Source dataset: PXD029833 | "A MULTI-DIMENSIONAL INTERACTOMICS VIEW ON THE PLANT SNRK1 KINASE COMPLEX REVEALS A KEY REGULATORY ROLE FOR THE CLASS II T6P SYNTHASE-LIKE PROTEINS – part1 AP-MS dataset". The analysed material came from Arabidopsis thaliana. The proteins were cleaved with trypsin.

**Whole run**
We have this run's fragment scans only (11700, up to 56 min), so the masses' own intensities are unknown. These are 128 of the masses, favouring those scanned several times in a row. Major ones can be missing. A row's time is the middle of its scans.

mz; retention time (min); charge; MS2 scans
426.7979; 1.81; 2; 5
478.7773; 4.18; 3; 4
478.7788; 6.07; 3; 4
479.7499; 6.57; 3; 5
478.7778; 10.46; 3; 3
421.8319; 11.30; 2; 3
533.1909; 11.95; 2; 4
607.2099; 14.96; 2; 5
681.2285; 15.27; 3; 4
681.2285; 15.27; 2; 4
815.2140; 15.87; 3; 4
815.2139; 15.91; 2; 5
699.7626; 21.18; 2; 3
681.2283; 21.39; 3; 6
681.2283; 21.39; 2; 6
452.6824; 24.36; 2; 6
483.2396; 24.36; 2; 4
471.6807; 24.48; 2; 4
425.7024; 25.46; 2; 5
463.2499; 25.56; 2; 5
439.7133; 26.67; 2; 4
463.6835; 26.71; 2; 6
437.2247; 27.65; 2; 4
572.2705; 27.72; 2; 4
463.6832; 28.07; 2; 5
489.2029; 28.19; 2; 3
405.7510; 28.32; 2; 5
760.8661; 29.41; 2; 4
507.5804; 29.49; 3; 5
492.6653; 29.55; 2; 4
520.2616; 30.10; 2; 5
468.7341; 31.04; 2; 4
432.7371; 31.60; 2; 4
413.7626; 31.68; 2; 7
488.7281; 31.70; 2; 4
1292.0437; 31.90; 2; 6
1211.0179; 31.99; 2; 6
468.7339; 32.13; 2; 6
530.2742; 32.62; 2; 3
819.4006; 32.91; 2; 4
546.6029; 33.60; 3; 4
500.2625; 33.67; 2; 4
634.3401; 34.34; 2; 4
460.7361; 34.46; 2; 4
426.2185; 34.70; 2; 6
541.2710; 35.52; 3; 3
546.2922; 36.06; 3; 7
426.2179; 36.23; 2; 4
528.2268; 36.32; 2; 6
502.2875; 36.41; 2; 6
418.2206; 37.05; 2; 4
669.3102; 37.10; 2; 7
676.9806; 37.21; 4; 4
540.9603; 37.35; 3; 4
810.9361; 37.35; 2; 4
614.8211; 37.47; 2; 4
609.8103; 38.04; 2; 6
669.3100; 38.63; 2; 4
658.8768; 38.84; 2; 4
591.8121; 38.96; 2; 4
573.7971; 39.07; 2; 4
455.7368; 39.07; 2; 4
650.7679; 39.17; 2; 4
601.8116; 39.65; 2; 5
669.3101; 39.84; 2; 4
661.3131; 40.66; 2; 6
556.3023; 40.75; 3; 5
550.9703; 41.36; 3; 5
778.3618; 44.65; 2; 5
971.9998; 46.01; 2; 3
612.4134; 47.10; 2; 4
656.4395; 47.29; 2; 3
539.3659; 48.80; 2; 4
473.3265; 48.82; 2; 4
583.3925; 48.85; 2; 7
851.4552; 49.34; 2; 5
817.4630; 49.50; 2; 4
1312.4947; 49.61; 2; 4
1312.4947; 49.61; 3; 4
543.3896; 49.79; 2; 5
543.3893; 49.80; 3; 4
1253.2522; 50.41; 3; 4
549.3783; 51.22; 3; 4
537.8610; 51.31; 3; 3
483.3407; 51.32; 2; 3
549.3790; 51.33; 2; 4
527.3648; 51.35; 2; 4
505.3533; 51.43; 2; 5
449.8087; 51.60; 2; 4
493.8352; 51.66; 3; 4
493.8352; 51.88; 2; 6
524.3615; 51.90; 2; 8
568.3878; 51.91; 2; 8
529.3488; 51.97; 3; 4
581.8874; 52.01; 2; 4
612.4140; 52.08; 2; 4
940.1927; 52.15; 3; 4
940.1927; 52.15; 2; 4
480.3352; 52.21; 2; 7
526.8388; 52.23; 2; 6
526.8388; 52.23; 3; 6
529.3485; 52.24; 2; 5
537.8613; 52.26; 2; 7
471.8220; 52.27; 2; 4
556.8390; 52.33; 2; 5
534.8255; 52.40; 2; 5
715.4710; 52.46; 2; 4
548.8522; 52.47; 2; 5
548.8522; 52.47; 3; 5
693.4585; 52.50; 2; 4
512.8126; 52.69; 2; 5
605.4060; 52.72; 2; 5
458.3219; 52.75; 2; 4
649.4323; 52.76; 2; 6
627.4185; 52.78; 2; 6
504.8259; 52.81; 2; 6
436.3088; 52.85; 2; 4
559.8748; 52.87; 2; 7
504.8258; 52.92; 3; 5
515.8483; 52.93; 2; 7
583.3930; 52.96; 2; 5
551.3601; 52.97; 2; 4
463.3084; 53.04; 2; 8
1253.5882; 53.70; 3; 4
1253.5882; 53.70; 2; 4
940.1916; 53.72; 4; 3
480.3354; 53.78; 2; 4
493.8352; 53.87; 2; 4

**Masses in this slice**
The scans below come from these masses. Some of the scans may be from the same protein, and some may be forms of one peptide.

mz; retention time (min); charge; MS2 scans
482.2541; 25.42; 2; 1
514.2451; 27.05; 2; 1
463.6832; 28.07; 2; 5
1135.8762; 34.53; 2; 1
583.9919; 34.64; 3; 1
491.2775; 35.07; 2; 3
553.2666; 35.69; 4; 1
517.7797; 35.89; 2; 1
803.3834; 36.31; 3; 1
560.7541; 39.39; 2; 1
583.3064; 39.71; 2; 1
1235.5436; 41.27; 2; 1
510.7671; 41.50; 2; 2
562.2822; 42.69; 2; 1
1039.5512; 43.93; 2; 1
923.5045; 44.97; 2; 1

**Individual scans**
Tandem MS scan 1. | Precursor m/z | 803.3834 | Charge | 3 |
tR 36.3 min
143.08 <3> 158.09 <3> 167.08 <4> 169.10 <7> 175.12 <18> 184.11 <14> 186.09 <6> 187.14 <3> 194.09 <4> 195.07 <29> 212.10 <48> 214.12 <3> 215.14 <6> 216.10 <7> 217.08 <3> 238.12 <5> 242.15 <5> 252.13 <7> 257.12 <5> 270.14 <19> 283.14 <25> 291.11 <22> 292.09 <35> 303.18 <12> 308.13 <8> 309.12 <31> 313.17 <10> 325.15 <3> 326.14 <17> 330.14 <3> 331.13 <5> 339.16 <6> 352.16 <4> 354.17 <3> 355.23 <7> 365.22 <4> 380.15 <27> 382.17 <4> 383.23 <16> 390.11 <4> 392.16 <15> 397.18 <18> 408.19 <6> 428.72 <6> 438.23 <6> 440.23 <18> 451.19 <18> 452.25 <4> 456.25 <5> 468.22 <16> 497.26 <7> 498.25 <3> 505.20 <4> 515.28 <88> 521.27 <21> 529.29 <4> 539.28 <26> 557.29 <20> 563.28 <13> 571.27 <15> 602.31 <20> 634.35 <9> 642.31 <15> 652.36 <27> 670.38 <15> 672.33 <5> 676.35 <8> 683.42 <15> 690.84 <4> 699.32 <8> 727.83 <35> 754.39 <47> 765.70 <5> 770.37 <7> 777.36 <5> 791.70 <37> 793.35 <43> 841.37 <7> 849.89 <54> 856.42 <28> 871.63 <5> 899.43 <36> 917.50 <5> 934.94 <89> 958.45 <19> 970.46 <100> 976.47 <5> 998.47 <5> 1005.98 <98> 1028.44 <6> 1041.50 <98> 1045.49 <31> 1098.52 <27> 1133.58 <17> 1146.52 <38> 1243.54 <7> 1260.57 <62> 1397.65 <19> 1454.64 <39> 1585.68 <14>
Best match: NPNAAAAVLMGHNTSTSQAMHQR isolated at M+1
Chance of being right: 99%
Could also be: none found
Source protein: AT-hook motif nuclear-localized protein 13 (AHL13, Q940I0)
Marked peaks: 143.08 internal AA | 158.09 y1-NH3+ | 175.12 y1+ | 184.11 a2+ | 186.09 internal NA | 194.09 b2-H2O+ | 195.07 b2-NH3+ | 212.10 b2+ | 214.12 internal AAA | 216.10 internal NT | 242.15 internal AAV | 257.12 internal NAA | 283.14 internal PNA | 303.18 y2+ | 308.13 b3-H2O+ | 309.12 b3-NH3+ | 326.14 b3+ | 354.17 internal PNAA | 355.23 internal AAVL | 380.15 b4-NH3+ | 397.18 b4+ | 440.23 y3+ | 451.19 b5-NH3+ | 468.22 b5+ | 571.27 y4+ | 642.31 y5+ | 699.32 y12++ | 727.83 y13++ | 770.37 y6+ | 793.35 y14++ | 841.37 y15-NH3++ | 849.89 y15++ | 899.43 y16++ | 934.94 y17++ | 958.45 y8+ | 970.46 y18++ | 1005.98 y19++ | 1028.44 y9-NH3+ | 1041.50 y20++ | 1045.49 y9+ | 1098.52 y21++ | 1146.52 y10+ | 1243.54 y11-NH3+ | 1260.57 y11+ | 1454.64 y13+ | 1585.68 y14+

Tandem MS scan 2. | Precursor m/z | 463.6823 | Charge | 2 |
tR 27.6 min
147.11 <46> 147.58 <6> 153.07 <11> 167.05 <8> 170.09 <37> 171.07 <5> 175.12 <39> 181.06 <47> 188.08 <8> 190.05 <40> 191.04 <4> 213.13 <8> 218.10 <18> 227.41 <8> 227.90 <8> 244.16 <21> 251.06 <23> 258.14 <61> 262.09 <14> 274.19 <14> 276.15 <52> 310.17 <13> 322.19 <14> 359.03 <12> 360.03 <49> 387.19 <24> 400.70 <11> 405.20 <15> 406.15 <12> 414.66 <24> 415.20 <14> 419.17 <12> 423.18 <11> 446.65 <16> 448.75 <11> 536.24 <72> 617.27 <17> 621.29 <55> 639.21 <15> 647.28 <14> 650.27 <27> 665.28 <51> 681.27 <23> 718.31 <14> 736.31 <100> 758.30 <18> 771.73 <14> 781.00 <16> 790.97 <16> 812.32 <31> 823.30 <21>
Best match: NM(+15.99)EMEEK
Chance of being right: 99%
Could also be: none found
Source protein: SNF1-related protein kinase catalytic subunit alpha KIN10 (KIN10, Q38997) (or a close relative)
Marked peaks: 147.11 y1+ | 258.14 y2-H2O+ | 262.09 b2+ | 276.15 y2+ | 387.19 y3-H2O+ | 405.20 y3+ | 536.24 y4+ | 647.28 y5-H2O+ | 665.28 y5+ | 812.32 y6+

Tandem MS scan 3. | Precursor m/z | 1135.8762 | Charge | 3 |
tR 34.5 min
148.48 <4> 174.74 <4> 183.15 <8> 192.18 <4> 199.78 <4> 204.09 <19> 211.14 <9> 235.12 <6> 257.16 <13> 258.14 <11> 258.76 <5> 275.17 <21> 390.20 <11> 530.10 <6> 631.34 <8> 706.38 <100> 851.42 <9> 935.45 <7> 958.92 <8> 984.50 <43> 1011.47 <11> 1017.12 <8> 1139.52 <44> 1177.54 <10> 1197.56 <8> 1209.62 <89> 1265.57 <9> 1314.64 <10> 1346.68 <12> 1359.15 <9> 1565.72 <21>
Best match: LPFGGSMSPHQPQQHQYHHPQPQQQIDQK isolated at M+2
Chance of being right: 55%
Could also be: LPFGGSMSPHQPQQHQ(+0.98)YHHPQPQQQIDQK isolated at M+1 - 10%; LPFGGSMSPHQPQQ(+0.98)HQYHHPQPQQQIDQK isolated at M+1 - 10%; LPFGGSMSPHQPQ(+0.98)QHQYHHPQPQQQIDQK isolated at M+1 - 10%
Source protein: AT-hook motif nuclear-localized protein 13 (AHL13, Q940I0)
Marked peaks (top candidate): 183.15 a2+ | 211.14 b2+ | 235.12 internal PH | 257.16 y2-H2O+ | 258.14 y2-NH3+ | 275.17 y2+ | 390.20 y3+ | 631.34 y5+ | 984.50 y8+ | 1011.47 b10+ | 1139.52 b11+ | 1209.62 y10+ | 1346.68 y11+

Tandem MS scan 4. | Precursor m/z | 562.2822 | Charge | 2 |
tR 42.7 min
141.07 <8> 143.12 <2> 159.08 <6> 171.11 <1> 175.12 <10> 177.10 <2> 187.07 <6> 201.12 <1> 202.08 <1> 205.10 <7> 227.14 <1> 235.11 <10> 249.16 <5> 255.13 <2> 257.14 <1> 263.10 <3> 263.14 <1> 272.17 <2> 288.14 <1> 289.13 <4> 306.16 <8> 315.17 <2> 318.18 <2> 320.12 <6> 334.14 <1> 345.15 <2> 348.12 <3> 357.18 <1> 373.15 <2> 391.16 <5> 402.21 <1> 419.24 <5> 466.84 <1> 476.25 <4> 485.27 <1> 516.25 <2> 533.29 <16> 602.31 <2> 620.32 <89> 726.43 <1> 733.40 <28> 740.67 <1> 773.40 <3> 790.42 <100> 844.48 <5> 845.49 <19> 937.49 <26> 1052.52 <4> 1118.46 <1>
Best match: ADFGLSNIMR
Chance of being right: 99%
Could also be: none found
Source protein: SNF1-related protein kinase catalytic subunit alpha KIN10 (KIN10, Q38997)
Marked peaks: 143.12 internal GL-CO | 159.08 a2+ | 171.11 internal GL | 175.12 y1+ | 177.10 internal FG-CO | 187.07 b2+ | 201.12 internal LS | 202.08 internal SN | 205.10 internal FG | 235.11 internal DF-CO | 263.10 internal DF | 289.13 y2-NH3+ | 306.16 y2+ | 315.17 internal LSN | 318.18 internal FGL | 320.12 internal DFG | 334.14 b3+ | 373.15 b4-H2O+ | 391.16 b4+ | 402.21 y3-NH3+ | 419.24 y3+ | 516.25 y4-NH3+ | 533.29 y4+ | 602.31 y5-H2O+ | 620.32 y5+ | 733.40 y6+ | 773.40 y7-NH3+ | 790.42 y7+ | 937.49 y8+ | 1052.52 y9+

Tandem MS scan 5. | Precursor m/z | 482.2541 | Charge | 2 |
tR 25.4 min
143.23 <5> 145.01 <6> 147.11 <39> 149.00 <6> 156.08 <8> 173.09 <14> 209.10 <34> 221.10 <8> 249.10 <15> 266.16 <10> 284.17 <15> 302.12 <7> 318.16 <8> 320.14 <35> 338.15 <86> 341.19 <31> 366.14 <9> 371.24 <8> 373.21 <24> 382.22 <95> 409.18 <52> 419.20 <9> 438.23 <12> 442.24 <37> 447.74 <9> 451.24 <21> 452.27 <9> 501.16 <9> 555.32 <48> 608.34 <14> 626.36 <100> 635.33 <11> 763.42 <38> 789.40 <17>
Best match: AEHALTGHK
Chance of being right: 99%
Could also be: none found
Source protein: SNF1-related protein kinase catalytic subunit alpha KIN10 (KIN10, Q38997)
Marked peaks: 147.11 y1+ | 173.09 a2+ | 209.10 internal HA | 266.16 y2-H2O+ | 284.17 y2+ | 320.14 b3-H2O+ | 338.15 b3+ | 341.19 y3+ | 373.21 y7-H2O++ | 382.22 y7++ | 409.18 b4+ | 442.24 y4+ | 555.32 y5+ | 608.34 y6-H2O+ | 626.36 y6+ | 763.42 y7+

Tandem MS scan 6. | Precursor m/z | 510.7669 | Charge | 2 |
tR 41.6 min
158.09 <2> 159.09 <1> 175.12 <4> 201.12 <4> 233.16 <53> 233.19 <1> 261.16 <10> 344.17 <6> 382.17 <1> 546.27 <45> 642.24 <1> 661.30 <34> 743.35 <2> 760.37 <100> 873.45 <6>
Best match: FIVDGQWR
Chance of being right: 99%
Could also be: none found
Source protein: SNF1-related protein kinase regulatory subunit beta-2 (KINB2, Q9SCY5)
Marked peaks: 158.09 y1-NH3+ | 159.09 Imm-W | 175.12 y1+ | 233.16 a2+ | 261.16 b2+ | 344.17 y2-NH3+ | 546.27 y4+ | 661.30 y5+ | 743.35 y6-NH3+ | 760.37 y6+ | 873.45 y7+

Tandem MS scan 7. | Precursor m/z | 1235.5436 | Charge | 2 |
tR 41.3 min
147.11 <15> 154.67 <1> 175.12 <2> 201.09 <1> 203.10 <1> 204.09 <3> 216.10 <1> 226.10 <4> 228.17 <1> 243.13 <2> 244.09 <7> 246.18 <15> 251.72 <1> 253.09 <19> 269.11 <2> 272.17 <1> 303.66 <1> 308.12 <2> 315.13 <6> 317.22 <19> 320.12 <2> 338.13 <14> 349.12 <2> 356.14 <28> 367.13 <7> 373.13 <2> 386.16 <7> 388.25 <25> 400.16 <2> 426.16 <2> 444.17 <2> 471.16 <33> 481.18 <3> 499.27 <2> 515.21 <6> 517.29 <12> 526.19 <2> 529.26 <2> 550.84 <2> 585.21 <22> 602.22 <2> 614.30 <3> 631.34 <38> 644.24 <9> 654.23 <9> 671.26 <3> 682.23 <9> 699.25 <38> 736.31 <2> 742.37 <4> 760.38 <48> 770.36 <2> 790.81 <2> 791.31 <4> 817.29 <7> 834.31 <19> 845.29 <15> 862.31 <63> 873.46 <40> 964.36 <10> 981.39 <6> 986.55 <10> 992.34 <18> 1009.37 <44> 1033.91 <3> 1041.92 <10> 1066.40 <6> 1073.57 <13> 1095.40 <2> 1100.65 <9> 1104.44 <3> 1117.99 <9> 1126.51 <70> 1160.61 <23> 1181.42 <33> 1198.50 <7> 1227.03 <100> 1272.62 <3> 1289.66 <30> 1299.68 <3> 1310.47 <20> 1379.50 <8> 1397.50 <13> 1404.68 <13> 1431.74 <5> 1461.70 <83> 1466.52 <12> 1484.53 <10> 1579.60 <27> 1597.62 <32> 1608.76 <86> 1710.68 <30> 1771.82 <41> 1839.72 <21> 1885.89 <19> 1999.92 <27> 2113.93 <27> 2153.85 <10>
Best match: SMHDNNYFGDESSIIENEAAVK
Chance of being right: 99%
Could also be: none found
Source protein: SNF1-related protein kinase catalytic subunit alpha KIN10 (KIN10, Q38997)
Marked peaks: 147.11 y1+ | 201.09 internal EA | 216.10 internal EN-CO | 228.17 y2-H2O+ | 243.13 internal IE | 244.09 internal EN | 246.18 y2+ | 253.09 internal HD | 269.11 internal MH | 315.13 internal NEA | 317.22 y3+ | 338.13 b3-H2O+ | 356.14 b3+ | 367.13 internal HDN | 373.13 internal ENE | 386.16 internal NEAA | 388.25 y4+ | 444.17 internal ENEA | 471.16 b4+ | 481.18 internal HDNN | 517.29 y5+ | 585.21 b5+ | 631.34 y6+ | 671.26 a6+ | 682.23 b6-NH3+ | 699.25 b6+ | 742.37 y7-H2O+ | 760.38 y7+ | 834.31 a7+ | 845.29 b7-NH3+ | 862.31 b7+ | 873.46 y8+ | 981.39 a8+ | 986.55 y9+ | 992.34 b8-NH3+ | 1009.37 b8+ | 1041.92 b18++ | 1066.40 b9+ | 1073.57 y10+ | 1104.44 b20-NH3++ | 1117.99 y20-NH3++ | 1126.51 y20++ | 1160.61 y11+ | 1181.42 b10+ | 1227.03 precursor-NH3++ | 1272.62 y12-NH3+ | 1289.66 y12+ | 1310.47 b11+ | 1379.50 b12-H2O+ | 1397.50 b12+ | 1404.68 y13+ | 1461.70 y14+ | 1466.52 b13-H2O+ | 1484.53 b13+ | 1579.60 b14-H2O+ | 1597.62 b14+ | 1608.76 y15+ | 1710.68 b15+ | 1771.82 y16+ | 1839.72 b16+ | 1885.89 y17+ | 1999.92 y18+ | 2153.85 b19+

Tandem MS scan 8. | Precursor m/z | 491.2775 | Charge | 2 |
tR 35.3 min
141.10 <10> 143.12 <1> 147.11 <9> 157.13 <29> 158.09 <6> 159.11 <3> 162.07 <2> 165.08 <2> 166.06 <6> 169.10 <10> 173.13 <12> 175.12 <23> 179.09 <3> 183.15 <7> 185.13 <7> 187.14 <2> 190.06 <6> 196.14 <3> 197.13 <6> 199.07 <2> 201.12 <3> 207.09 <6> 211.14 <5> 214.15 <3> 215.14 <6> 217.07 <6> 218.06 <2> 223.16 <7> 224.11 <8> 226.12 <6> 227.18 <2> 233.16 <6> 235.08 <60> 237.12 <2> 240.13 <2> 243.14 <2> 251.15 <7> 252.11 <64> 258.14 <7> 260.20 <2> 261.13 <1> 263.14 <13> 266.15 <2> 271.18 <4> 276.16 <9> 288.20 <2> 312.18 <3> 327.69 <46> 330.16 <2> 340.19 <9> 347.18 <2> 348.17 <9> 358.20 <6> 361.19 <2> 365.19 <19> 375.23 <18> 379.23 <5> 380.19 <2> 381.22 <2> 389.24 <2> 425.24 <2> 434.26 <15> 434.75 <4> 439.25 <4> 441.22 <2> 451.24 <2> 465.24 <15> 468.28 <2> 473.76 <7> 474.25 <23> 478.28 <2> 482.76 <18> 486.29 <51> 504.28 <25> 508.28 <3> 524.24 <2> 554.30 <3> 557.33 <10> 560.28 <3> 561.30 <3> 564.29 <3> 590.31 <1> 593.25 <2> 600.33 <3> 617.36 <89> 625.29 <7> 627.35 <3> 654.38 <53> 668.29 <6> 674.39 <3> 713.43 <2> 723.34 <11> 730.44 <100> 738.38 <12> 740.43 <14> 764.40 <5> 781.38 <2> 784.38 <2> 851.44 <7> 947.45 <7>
Best match: NHLIESLR
Chance of being right: 99%
Could also be: none found
Source protein: SNF1-related protein kinase catalytic subunit alpha KIN10 (KIN10, Q38997)
Marked peaks: 158.09 y1-NH3+ | 173.13 internal SL-CO | 175.12 y1+ | 201.12 internal SL | 215.14 internal IE-CO | 223.16 internal HL-CO | 224.11 a2+ | 227.18 internal LI | 235.08 b2-NH3+ | 243.14 internal IE | 251.15 internal HL | 252.11 b2+ | 271.18 y2-NH3+ | 288.20 y2+ | 347.18 b3-H2O+ | 348.17 b3-NH3+ | 358.20 y3-NH3+ | 365.19 b3+ | 375.23 y3+ | 434.26 y7++ | 478.28 b4+ | 482.76 precursor-NH3++ | 504.28 y4+ | 600.33 y5-NH3+ | 617.36 y5+ | 730.44 y6+

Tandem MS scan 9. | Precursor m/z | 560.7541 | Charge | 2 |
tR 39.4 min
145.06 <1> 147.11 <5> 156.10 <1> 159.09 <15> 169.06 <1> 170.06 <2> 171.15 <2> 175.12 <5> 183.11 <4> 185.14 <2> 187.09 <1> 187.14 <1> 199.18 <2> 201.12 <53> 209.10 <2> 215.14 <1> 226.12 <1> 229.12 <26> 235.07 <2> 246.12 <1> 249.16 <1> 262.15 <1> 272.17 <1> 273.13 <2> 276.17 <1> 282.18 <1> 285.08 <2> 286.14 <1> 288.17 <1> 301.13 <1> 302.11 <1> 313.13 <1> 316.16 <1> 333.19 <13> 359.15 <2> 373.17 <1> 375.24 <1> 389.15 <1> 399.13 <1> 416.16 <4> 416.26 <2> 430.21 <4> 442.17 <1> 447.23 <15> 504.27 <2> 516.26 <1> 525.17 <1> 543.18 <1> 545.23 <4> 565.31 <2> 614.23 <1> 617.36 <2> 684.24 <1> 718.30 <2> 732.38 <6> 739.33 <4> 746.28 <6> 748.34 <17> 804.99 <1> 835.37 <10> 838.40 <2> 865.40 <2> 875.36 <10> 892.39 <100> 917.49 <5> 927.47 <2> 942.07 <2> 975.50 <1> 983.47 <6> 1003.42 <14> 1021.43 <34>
Best match: VEGSWDNWK
Chance of being right: 99%
Could also be: none found
Source protein: SNF1-related protein kinase regulatory subunit beta-2 (KINB2, Q9SCY5)
Marked peaks: 145.06 internal GS | 147.11 y1+ | 159.09 Imm-W | 201.12 a2+ | 229.12 b2+ | 273.13 internal NW-CO | 286.14 b3+ | 301.13 internal NW | 302.11 internal WD | 316.16 y2-NH3+ | 333.19 y2+ | 373.17 b4+ | 389.15 internal SWD | 416.16 internal WDN | 430.21 y3-NH3+ | 447.23 y3+ | 545.23 y4-NH3+ | 748.34 y5+ | 835.37 y6+ | 875.36 y7-NH3+ | 892.39 y7+ | 1003.42 y8-H2O+ | 1021.43 y8+

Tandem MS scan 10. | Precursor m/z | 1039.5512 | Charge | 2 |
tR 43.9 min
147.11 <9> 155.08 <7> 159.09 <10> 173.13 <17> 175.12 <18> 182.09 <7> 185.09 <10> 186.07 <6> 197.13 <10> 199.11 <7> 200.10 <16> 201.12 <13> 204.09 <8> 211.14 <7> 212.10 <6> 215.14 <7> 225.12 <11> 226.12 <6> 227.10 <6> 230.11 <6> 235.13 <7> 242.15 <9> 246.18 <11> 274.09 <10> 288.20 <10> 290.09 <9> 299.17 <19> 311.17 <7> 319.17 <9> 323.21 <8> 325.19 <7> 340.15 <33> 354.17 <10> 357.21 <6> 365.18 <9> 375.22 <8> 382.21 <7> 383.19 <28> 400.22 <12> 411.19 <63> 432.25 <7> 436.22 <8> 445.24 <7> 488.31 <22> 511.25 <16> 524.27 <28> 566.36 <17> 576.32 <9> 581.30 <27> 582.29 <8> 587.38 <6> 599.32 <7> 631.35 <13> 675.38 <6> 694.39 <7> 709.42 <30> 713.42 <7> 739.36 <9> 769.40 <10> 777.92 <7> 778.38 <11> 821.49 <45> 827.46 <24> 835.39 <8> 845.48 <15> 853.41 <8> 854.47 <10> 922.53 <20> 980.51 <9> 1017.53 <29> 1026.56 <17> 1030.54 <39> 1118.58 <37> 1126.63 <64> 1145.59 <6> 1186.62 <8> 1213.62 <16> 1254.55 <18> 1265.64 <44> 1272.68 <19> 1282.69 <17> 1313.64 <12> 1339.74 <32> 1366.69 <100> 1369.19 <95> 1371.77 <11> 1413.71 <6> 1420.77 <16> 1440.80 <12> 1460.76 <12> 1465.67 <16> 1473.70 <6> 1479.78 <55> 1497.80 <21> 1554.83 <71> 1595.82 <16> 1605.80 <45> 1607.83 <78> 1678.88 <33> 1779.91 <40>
Best match: Q(-17.03)LDALGGTGGVGFTPHVIEVK
Chance of being right: 60%
Could also be: LQ(-17.03)DALGGTGGVGFTPHVIEVK - 10%
Source protein: AT-hook motif nuclear-localized protein 13 (AHL13, Q940I0), if the peptide is right
Marked peaks (top candidate): 147.11 y1+ | 197.13 a2+ | 225.12 b2+ | 242.15 internal ALG | 246.18 y2+ | 299.17 internal ALGG | 340.15 b3+ | 357.21 y3-H2O+ | 375.22 y3+ | 383.19 a4+ | 411.19 b4+ | 488.31 y4+ | 524.27 b5+ | 576.32 internal PHVIE | 581.30 b6+ | 587.38 y5+ | 675.38 internal PHVIEV | 739.36 b8+ | 769.40 y16-NH3++ | 777.92 y16++ | 821.49 y7+ | 835.39 b10-H2O+ | 853.41 b10+ | 922.53 y8+ | 1030.54 precursor-H2O++ | 1126.63 y10+ | 1339.74 y13+ | 1473.70 b16-H2O+ | 1479.78 y15-H2O+ | 1497.80 y15+ | 1554.83 y16+

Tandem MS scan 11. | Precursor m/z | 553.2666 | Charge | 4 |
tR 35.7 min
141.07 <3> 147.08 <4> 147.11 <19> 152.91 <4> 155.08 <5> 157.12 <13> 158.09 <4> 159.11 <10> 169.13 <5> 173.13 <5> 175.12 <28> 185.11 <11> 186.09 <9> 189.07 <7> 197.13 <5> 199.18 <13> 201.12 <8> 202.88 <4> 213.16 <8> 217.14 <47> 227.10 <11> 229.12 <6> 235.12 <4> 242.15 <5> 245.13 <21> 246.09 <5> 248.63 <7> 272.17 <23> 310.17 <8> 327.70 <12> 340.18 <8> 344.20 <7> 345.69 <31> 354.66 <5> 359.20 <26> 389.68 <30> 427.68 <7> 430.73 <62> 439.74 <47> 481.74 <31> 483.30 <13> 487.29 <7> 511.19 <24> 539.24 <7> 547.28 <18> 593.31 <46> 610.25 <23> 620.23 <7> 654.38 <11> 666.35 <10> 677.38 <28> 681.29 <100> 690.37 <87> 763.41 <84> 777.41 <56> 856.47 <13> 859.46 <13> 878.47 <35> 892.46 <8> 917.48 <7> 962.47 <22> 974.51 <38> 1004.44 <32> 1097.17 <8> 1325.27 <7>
Best match: SDGNHVAPPELMGQSPPHSPR
Chance of being right: 99%
Could also be: none found
Source protein: SNF1-related protein kinase regulatory subunit beta-2 (KINB2, Q9SCY5)
Marked peaks: 158.09 y1-NH3+ | 175.12 y1+ | 186.09 internal GQ | 189.07 internal MG | 217.14 internal LM-CO | 227.10 internal PE | 235.12 internal PH | 245.13 internal LM | 248.63 y4++ | 272.17 y2+ | 340.18 internal PEL | 345.69 y6++ | 359.20 y3+ | 389.68 b8++ | 481.74 y9++ | 511.19 b5+ | 593.31 y5+ | 610.25 b6+ | 681.29 b7+ | 690.37 y6+ | 777.41 y7+ | 962.47 y9+ | 1004.44 b10+

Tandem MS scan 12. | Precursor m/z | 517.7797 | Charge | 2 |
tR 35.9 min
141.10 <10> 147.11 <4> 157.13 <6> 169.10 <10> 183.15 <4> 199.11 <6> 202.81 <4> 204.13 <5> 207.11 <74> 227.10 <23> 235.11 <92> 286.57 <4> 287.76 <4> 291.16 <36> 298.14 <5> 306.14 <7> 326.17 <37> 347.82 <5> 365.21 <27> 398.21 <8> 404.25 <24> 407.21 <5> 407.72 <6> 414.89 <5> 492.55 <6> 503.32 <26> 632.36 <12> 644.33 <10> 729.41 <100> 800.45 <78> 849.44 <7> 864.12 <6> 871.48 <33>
Best match: YAAPEVISGK
Chance of being right: 99%
Could also be: none found
Source protein: SNF1-related protein kinase catalytic subunit alpha KIN10 (KIN10, Q38997) (or a close relative)
Marked peaks: 141.10 internal AP-CO | 147.11 y1+ | 169.10 internal AP | 199.11 internal PE-CO | 204.13 y2+ | 207.11 a2+ | 227.10 internal PE | 235.11 b2+ | 291.16 y3+ | 298.14 internal APE | 306.14 b3+ | 326.17 internal PEV | 365.21 y7++ | 404.25 y4+ | 503.32 y5+ | 632.36 y6+ | 729.41 y7+ | 800.45 y8+ | 871.48 y9+

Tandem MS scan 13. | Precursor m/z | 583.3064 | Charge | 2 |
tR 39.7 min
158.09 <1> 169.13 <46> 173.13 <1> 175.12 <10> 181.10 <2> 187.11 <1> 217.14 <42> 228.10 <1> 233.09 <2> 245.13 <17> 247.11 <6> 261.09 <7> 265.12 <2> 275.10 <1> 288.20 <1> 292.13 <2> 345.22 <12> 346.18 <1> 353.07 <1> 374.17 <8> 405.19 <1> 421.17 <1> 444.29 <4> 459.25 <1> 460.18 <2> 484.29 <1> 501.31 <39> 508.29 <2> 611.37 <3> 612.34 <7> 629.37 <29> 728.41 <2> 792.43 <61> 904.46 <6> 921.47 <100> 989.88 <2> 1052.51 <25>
Best match: LMEYQGVGLR
Chance of being right: 99%
Could also be: none found
Source protein: SNF1-related protein kinase catalytic subunit alpha KIN10 (KIN10, Q38997)
Marked peaks: 158.09 y1-NH3+ | 175.12 y1+ | 217.14 a2+ | 233.09 internal ME-CO | 245.13 b2+ | 261.09 internal ME | 288.20 y2+ | 292.13 internal YQ | 345.22 y3+ | 346.18 a3+ | 374.17 b3+ | 421.17 internal EYQ | 444.29 y4+ | 484.29 y5-NH3+ | 501.31 y5+ | 612.34 y6-NH3+ | 629.37 y6+ | 792.43 y7+ | 921.47 y8+ | 1052.51 y9+

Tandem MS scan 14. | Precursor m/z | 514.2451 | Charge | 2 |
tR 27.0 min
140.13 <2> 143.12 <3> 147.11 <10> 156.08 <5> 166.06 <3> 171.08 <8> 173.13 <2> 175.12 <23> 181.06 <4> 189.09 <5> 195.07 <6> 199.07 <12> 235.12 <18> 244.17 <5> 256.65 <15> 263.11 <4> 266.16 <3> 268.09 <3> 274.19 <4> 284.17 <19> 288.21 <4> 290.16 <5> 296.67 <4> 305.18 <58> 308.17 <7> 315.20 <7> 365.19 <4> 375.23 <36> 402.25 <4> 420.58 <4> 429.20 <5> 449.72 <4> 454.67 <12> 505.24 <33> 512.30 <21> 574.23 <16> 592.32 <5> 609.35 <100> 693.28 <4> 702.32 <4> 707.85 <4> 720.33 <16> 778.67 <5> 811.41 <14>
Best match: ESSDPHSLR
Chance of being right: 98%
Could also be: none found
Source protein: Uncharacterized protein At3g06530 (At3g06530, Q9C8Z4)
Marked peaks: 175.12 y1+ | 189.09 a2+ | 199.07 b2-H2O+ | 235.12 internal PH | 256.65 y4++ | 288.21 y2+ | 305.18 y5++ | 375.23 y3+ | 449.72 y8++ | 505.24 precursor-H2O++ | 512.30 y4+ | 592.32 y5-NH3+ | 609.35 y5+ | 811.41 y7+

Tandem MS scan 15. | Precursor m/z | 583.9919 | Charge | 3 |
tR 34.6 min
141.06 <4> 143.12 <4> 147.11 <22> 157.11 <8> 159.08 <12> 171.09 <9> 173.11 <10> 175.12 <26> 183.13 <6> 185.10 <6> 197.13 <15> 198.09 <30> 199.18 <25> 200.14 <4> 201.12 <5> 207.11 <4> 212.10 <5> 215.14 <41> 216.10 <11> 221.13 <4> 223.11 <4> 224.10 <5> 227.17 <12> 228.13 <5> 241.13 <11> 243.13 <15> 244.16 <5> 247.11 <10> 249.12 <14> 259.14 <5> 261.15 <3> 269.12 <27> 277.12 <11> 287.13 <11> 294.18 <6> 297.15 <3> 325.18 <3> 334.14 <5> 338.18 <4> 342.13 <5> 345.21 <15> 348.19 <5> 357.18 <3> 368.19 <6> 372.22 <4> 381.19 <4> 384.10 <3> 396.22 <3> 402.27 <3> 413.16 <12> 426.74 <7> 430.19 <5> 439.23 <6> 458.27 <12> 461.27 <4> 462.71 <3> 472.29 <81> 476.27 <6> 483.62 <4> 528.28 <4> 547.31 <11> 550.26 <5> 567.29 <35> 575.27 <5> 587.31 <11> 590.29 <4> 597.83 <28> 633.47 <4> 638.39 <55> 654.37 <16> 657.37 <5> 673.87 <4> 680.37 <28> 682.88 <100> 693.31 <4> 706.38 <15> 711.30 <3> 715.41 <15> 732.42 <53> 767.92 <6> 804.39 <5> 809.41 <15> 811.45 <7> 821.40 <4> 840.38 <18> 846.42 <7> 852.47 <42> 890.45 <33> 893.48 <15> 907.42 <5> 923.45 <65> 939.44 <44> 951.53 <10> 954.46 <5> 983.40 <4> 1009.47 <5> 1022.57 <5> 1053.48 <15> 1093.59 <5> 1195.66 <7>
Best match: GASAVGLTAAVHKDPVTR
Chance of being right: 99%
Could also be: none found
Source protein: DNA replication licensing factor MCM2 (MCM2, Q9LPD9)
Marked peaks: 175.12 y1+ | 198.09 b3-H2O+ | 216.10 b3+ | 228.13 y4-NH3++ | 259.14 y2-NH3+ | 269.12 b4-H2O+ | 287.13 b4+ | 368.19 b5-H2O+ | 381.19 internal HKD | 426.74 y7++ | 472.29 y4+ | 476.27 y8++ | 547.31 y10++ | 587.31 y5+ | 597.83 y11++ | 654.37 y12++ | 673.87 y13-H2O++ | 682.88 y13++ | 715.41 y6+ | 732.42 y14++ | 811.45 y16++ | 852.47 y7+ | 951.53 y8+ | 1022.57 y9+

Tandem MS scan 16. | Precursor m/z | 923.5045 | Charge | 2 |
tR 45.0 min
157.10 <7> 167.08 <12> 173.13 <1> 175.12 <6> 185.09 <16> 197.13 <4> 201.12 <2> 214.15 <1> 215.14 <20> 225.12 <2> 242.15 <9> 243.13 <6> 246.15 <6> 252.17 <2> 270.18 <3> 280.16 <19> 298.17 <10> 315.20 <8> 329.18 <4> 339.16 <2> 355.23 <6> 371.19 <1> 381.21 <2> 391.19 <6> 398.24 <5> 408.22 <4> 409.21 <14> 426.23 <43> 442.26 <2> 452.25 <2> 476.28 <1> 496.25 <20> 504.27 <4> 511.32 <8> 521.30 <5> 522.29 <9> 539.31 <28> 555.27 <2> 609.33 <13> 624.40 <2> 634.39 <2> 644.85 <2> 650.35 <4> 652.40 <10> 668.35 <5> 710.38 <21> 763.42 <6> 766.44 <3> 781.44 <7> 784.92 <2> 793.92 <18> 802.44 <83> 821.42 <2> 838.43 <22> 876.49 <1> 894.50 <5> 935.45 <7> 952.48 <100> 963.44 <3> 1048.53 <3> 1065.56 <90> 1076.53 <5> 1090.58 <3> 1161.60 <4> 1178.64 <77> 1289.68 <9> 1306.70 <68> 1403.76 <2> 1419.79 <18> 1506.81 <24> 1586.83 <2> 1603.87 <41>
Best match: EIPSLQLINQTLSYAR
Chance of being right: 99%
Could also be: none found
Source protein: 26S proteasome non-ATPase regulatory subunit 8 homolog A (RPN12A, Q9SGW3)
Marked peaks: 157.10 internal PS-CO | 167.08 internal PS-H2O | 173.13 internal SL-CO | 175.12 y1+ | 185.09 internal PS | 201.12 internal SL | 214.15 internal LQ-CO | 215.14 a2+ | 225.12 b2-H2O+ | 242.15 internal LQ | 243.13 b2+ | 246.15 y2+ | 280.16 internal IPS-H2O | 298.17 internal IPS | 329.18 internal SLQ | 355.23 internal LQL | 409.21 y3+ | 426.23 internal PSLQ | 442.26 internal SLQL | 496.25 y4+ | 522.29 b5-H2O+ | 539.31 internal PSLQL | 609.33 y5+ | 644.85 y11-H2O++ | 650.35 b6-H2O+ | 652.40 internal PSLQLI | 668.35 b6+ | 710.38 y6+ | 763.42 b7-H2O+ | 781.44 b7+ | 793.92 y14-NH3++ | 802.44 y14++ | 838.43 y7+ | 935.45 y8-NH3+ | 952.48 y8+ | 1048.53 y9-NH3+ | 1065.56 y9+ | 1178.64 y10+ | 1289.68 y11-NH3+ | 1306.70 y11+ | 1419.79 y12+ | 1506.81 y13+ | 1586.83 y14-NH3+ | 1603.87 y14+

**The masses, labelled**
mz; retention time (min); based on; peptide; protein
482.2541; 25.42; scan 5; AEHALTGHK; KIN10
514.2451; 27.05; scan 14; ESSDPHSLR; At3g06530
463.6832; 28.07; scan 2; NM(+15.99)EMEEK; KIN10 (or a close relative)
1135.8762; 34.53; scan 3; LPFGGSMSPHQPQQHQYHHPQPQQQIDQK isolated at M+2 (uncertain); AHL13
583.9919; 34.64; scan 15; GASAVGLTAAVHKDPVTR; MCM2
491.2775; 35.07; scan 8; NHLIESLR; KIN10
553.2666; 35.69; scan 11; SDGNHVAPPELMGQSPPHSPR; KINB2
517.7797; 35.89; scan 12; YAAPEVISGK; KIN10 (or a close relative)
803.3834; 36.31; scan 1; NPNAAAAVLMGHNTSTSQAMHQR isolated at M+1; AHL13
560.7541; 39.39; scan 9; VEGSWDNWK; KINB2
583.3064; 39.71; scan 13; LMEYQGVGLR; KIN10
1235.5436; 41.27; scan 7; SMHDNNYFGDESSIIENEAAVK; KIN10
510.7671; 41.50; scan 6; FIVDGQWR; KINB2
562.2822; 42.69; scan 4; ADFGLSNIMR; KIN10
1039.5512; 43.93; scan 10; Q(-17.03)LDALGGTGGVGFTPHVIEVK (uncertain); AHL13, if the peptide is right
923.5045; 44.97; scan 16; EIPSLQLINQTLSYAR; RPN12A

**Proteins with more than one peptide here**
- Scans 1 and 3: 2 peptides of AT-hook motif nuclear-localized protein 13 (AHL13, Q940I0). These scans cover residues 48-99 of its 439 residues. Scan 10 may belong here too.
- Scans 2, 4, 5, 7, 8, 12 and 13: 7 peptides of SNF1-related protein kinase catalytic subunit alpha KIN10 (KIN10, Q38997). These scans cover residues 36-44, 57-63, 159-168, 182-191, 309-316, 373-382 and 444-465 of its 512 residues. 2 of the peptides could also come from a close relative.
- Scans 6, 9 and 11: 3 peptides of SNF1-related protein kinase regulatory subunit beta-2 (KINB2, Q9SCY5). These scans cover residues 35-55, 117-125 and 152-159 of its 289 residues.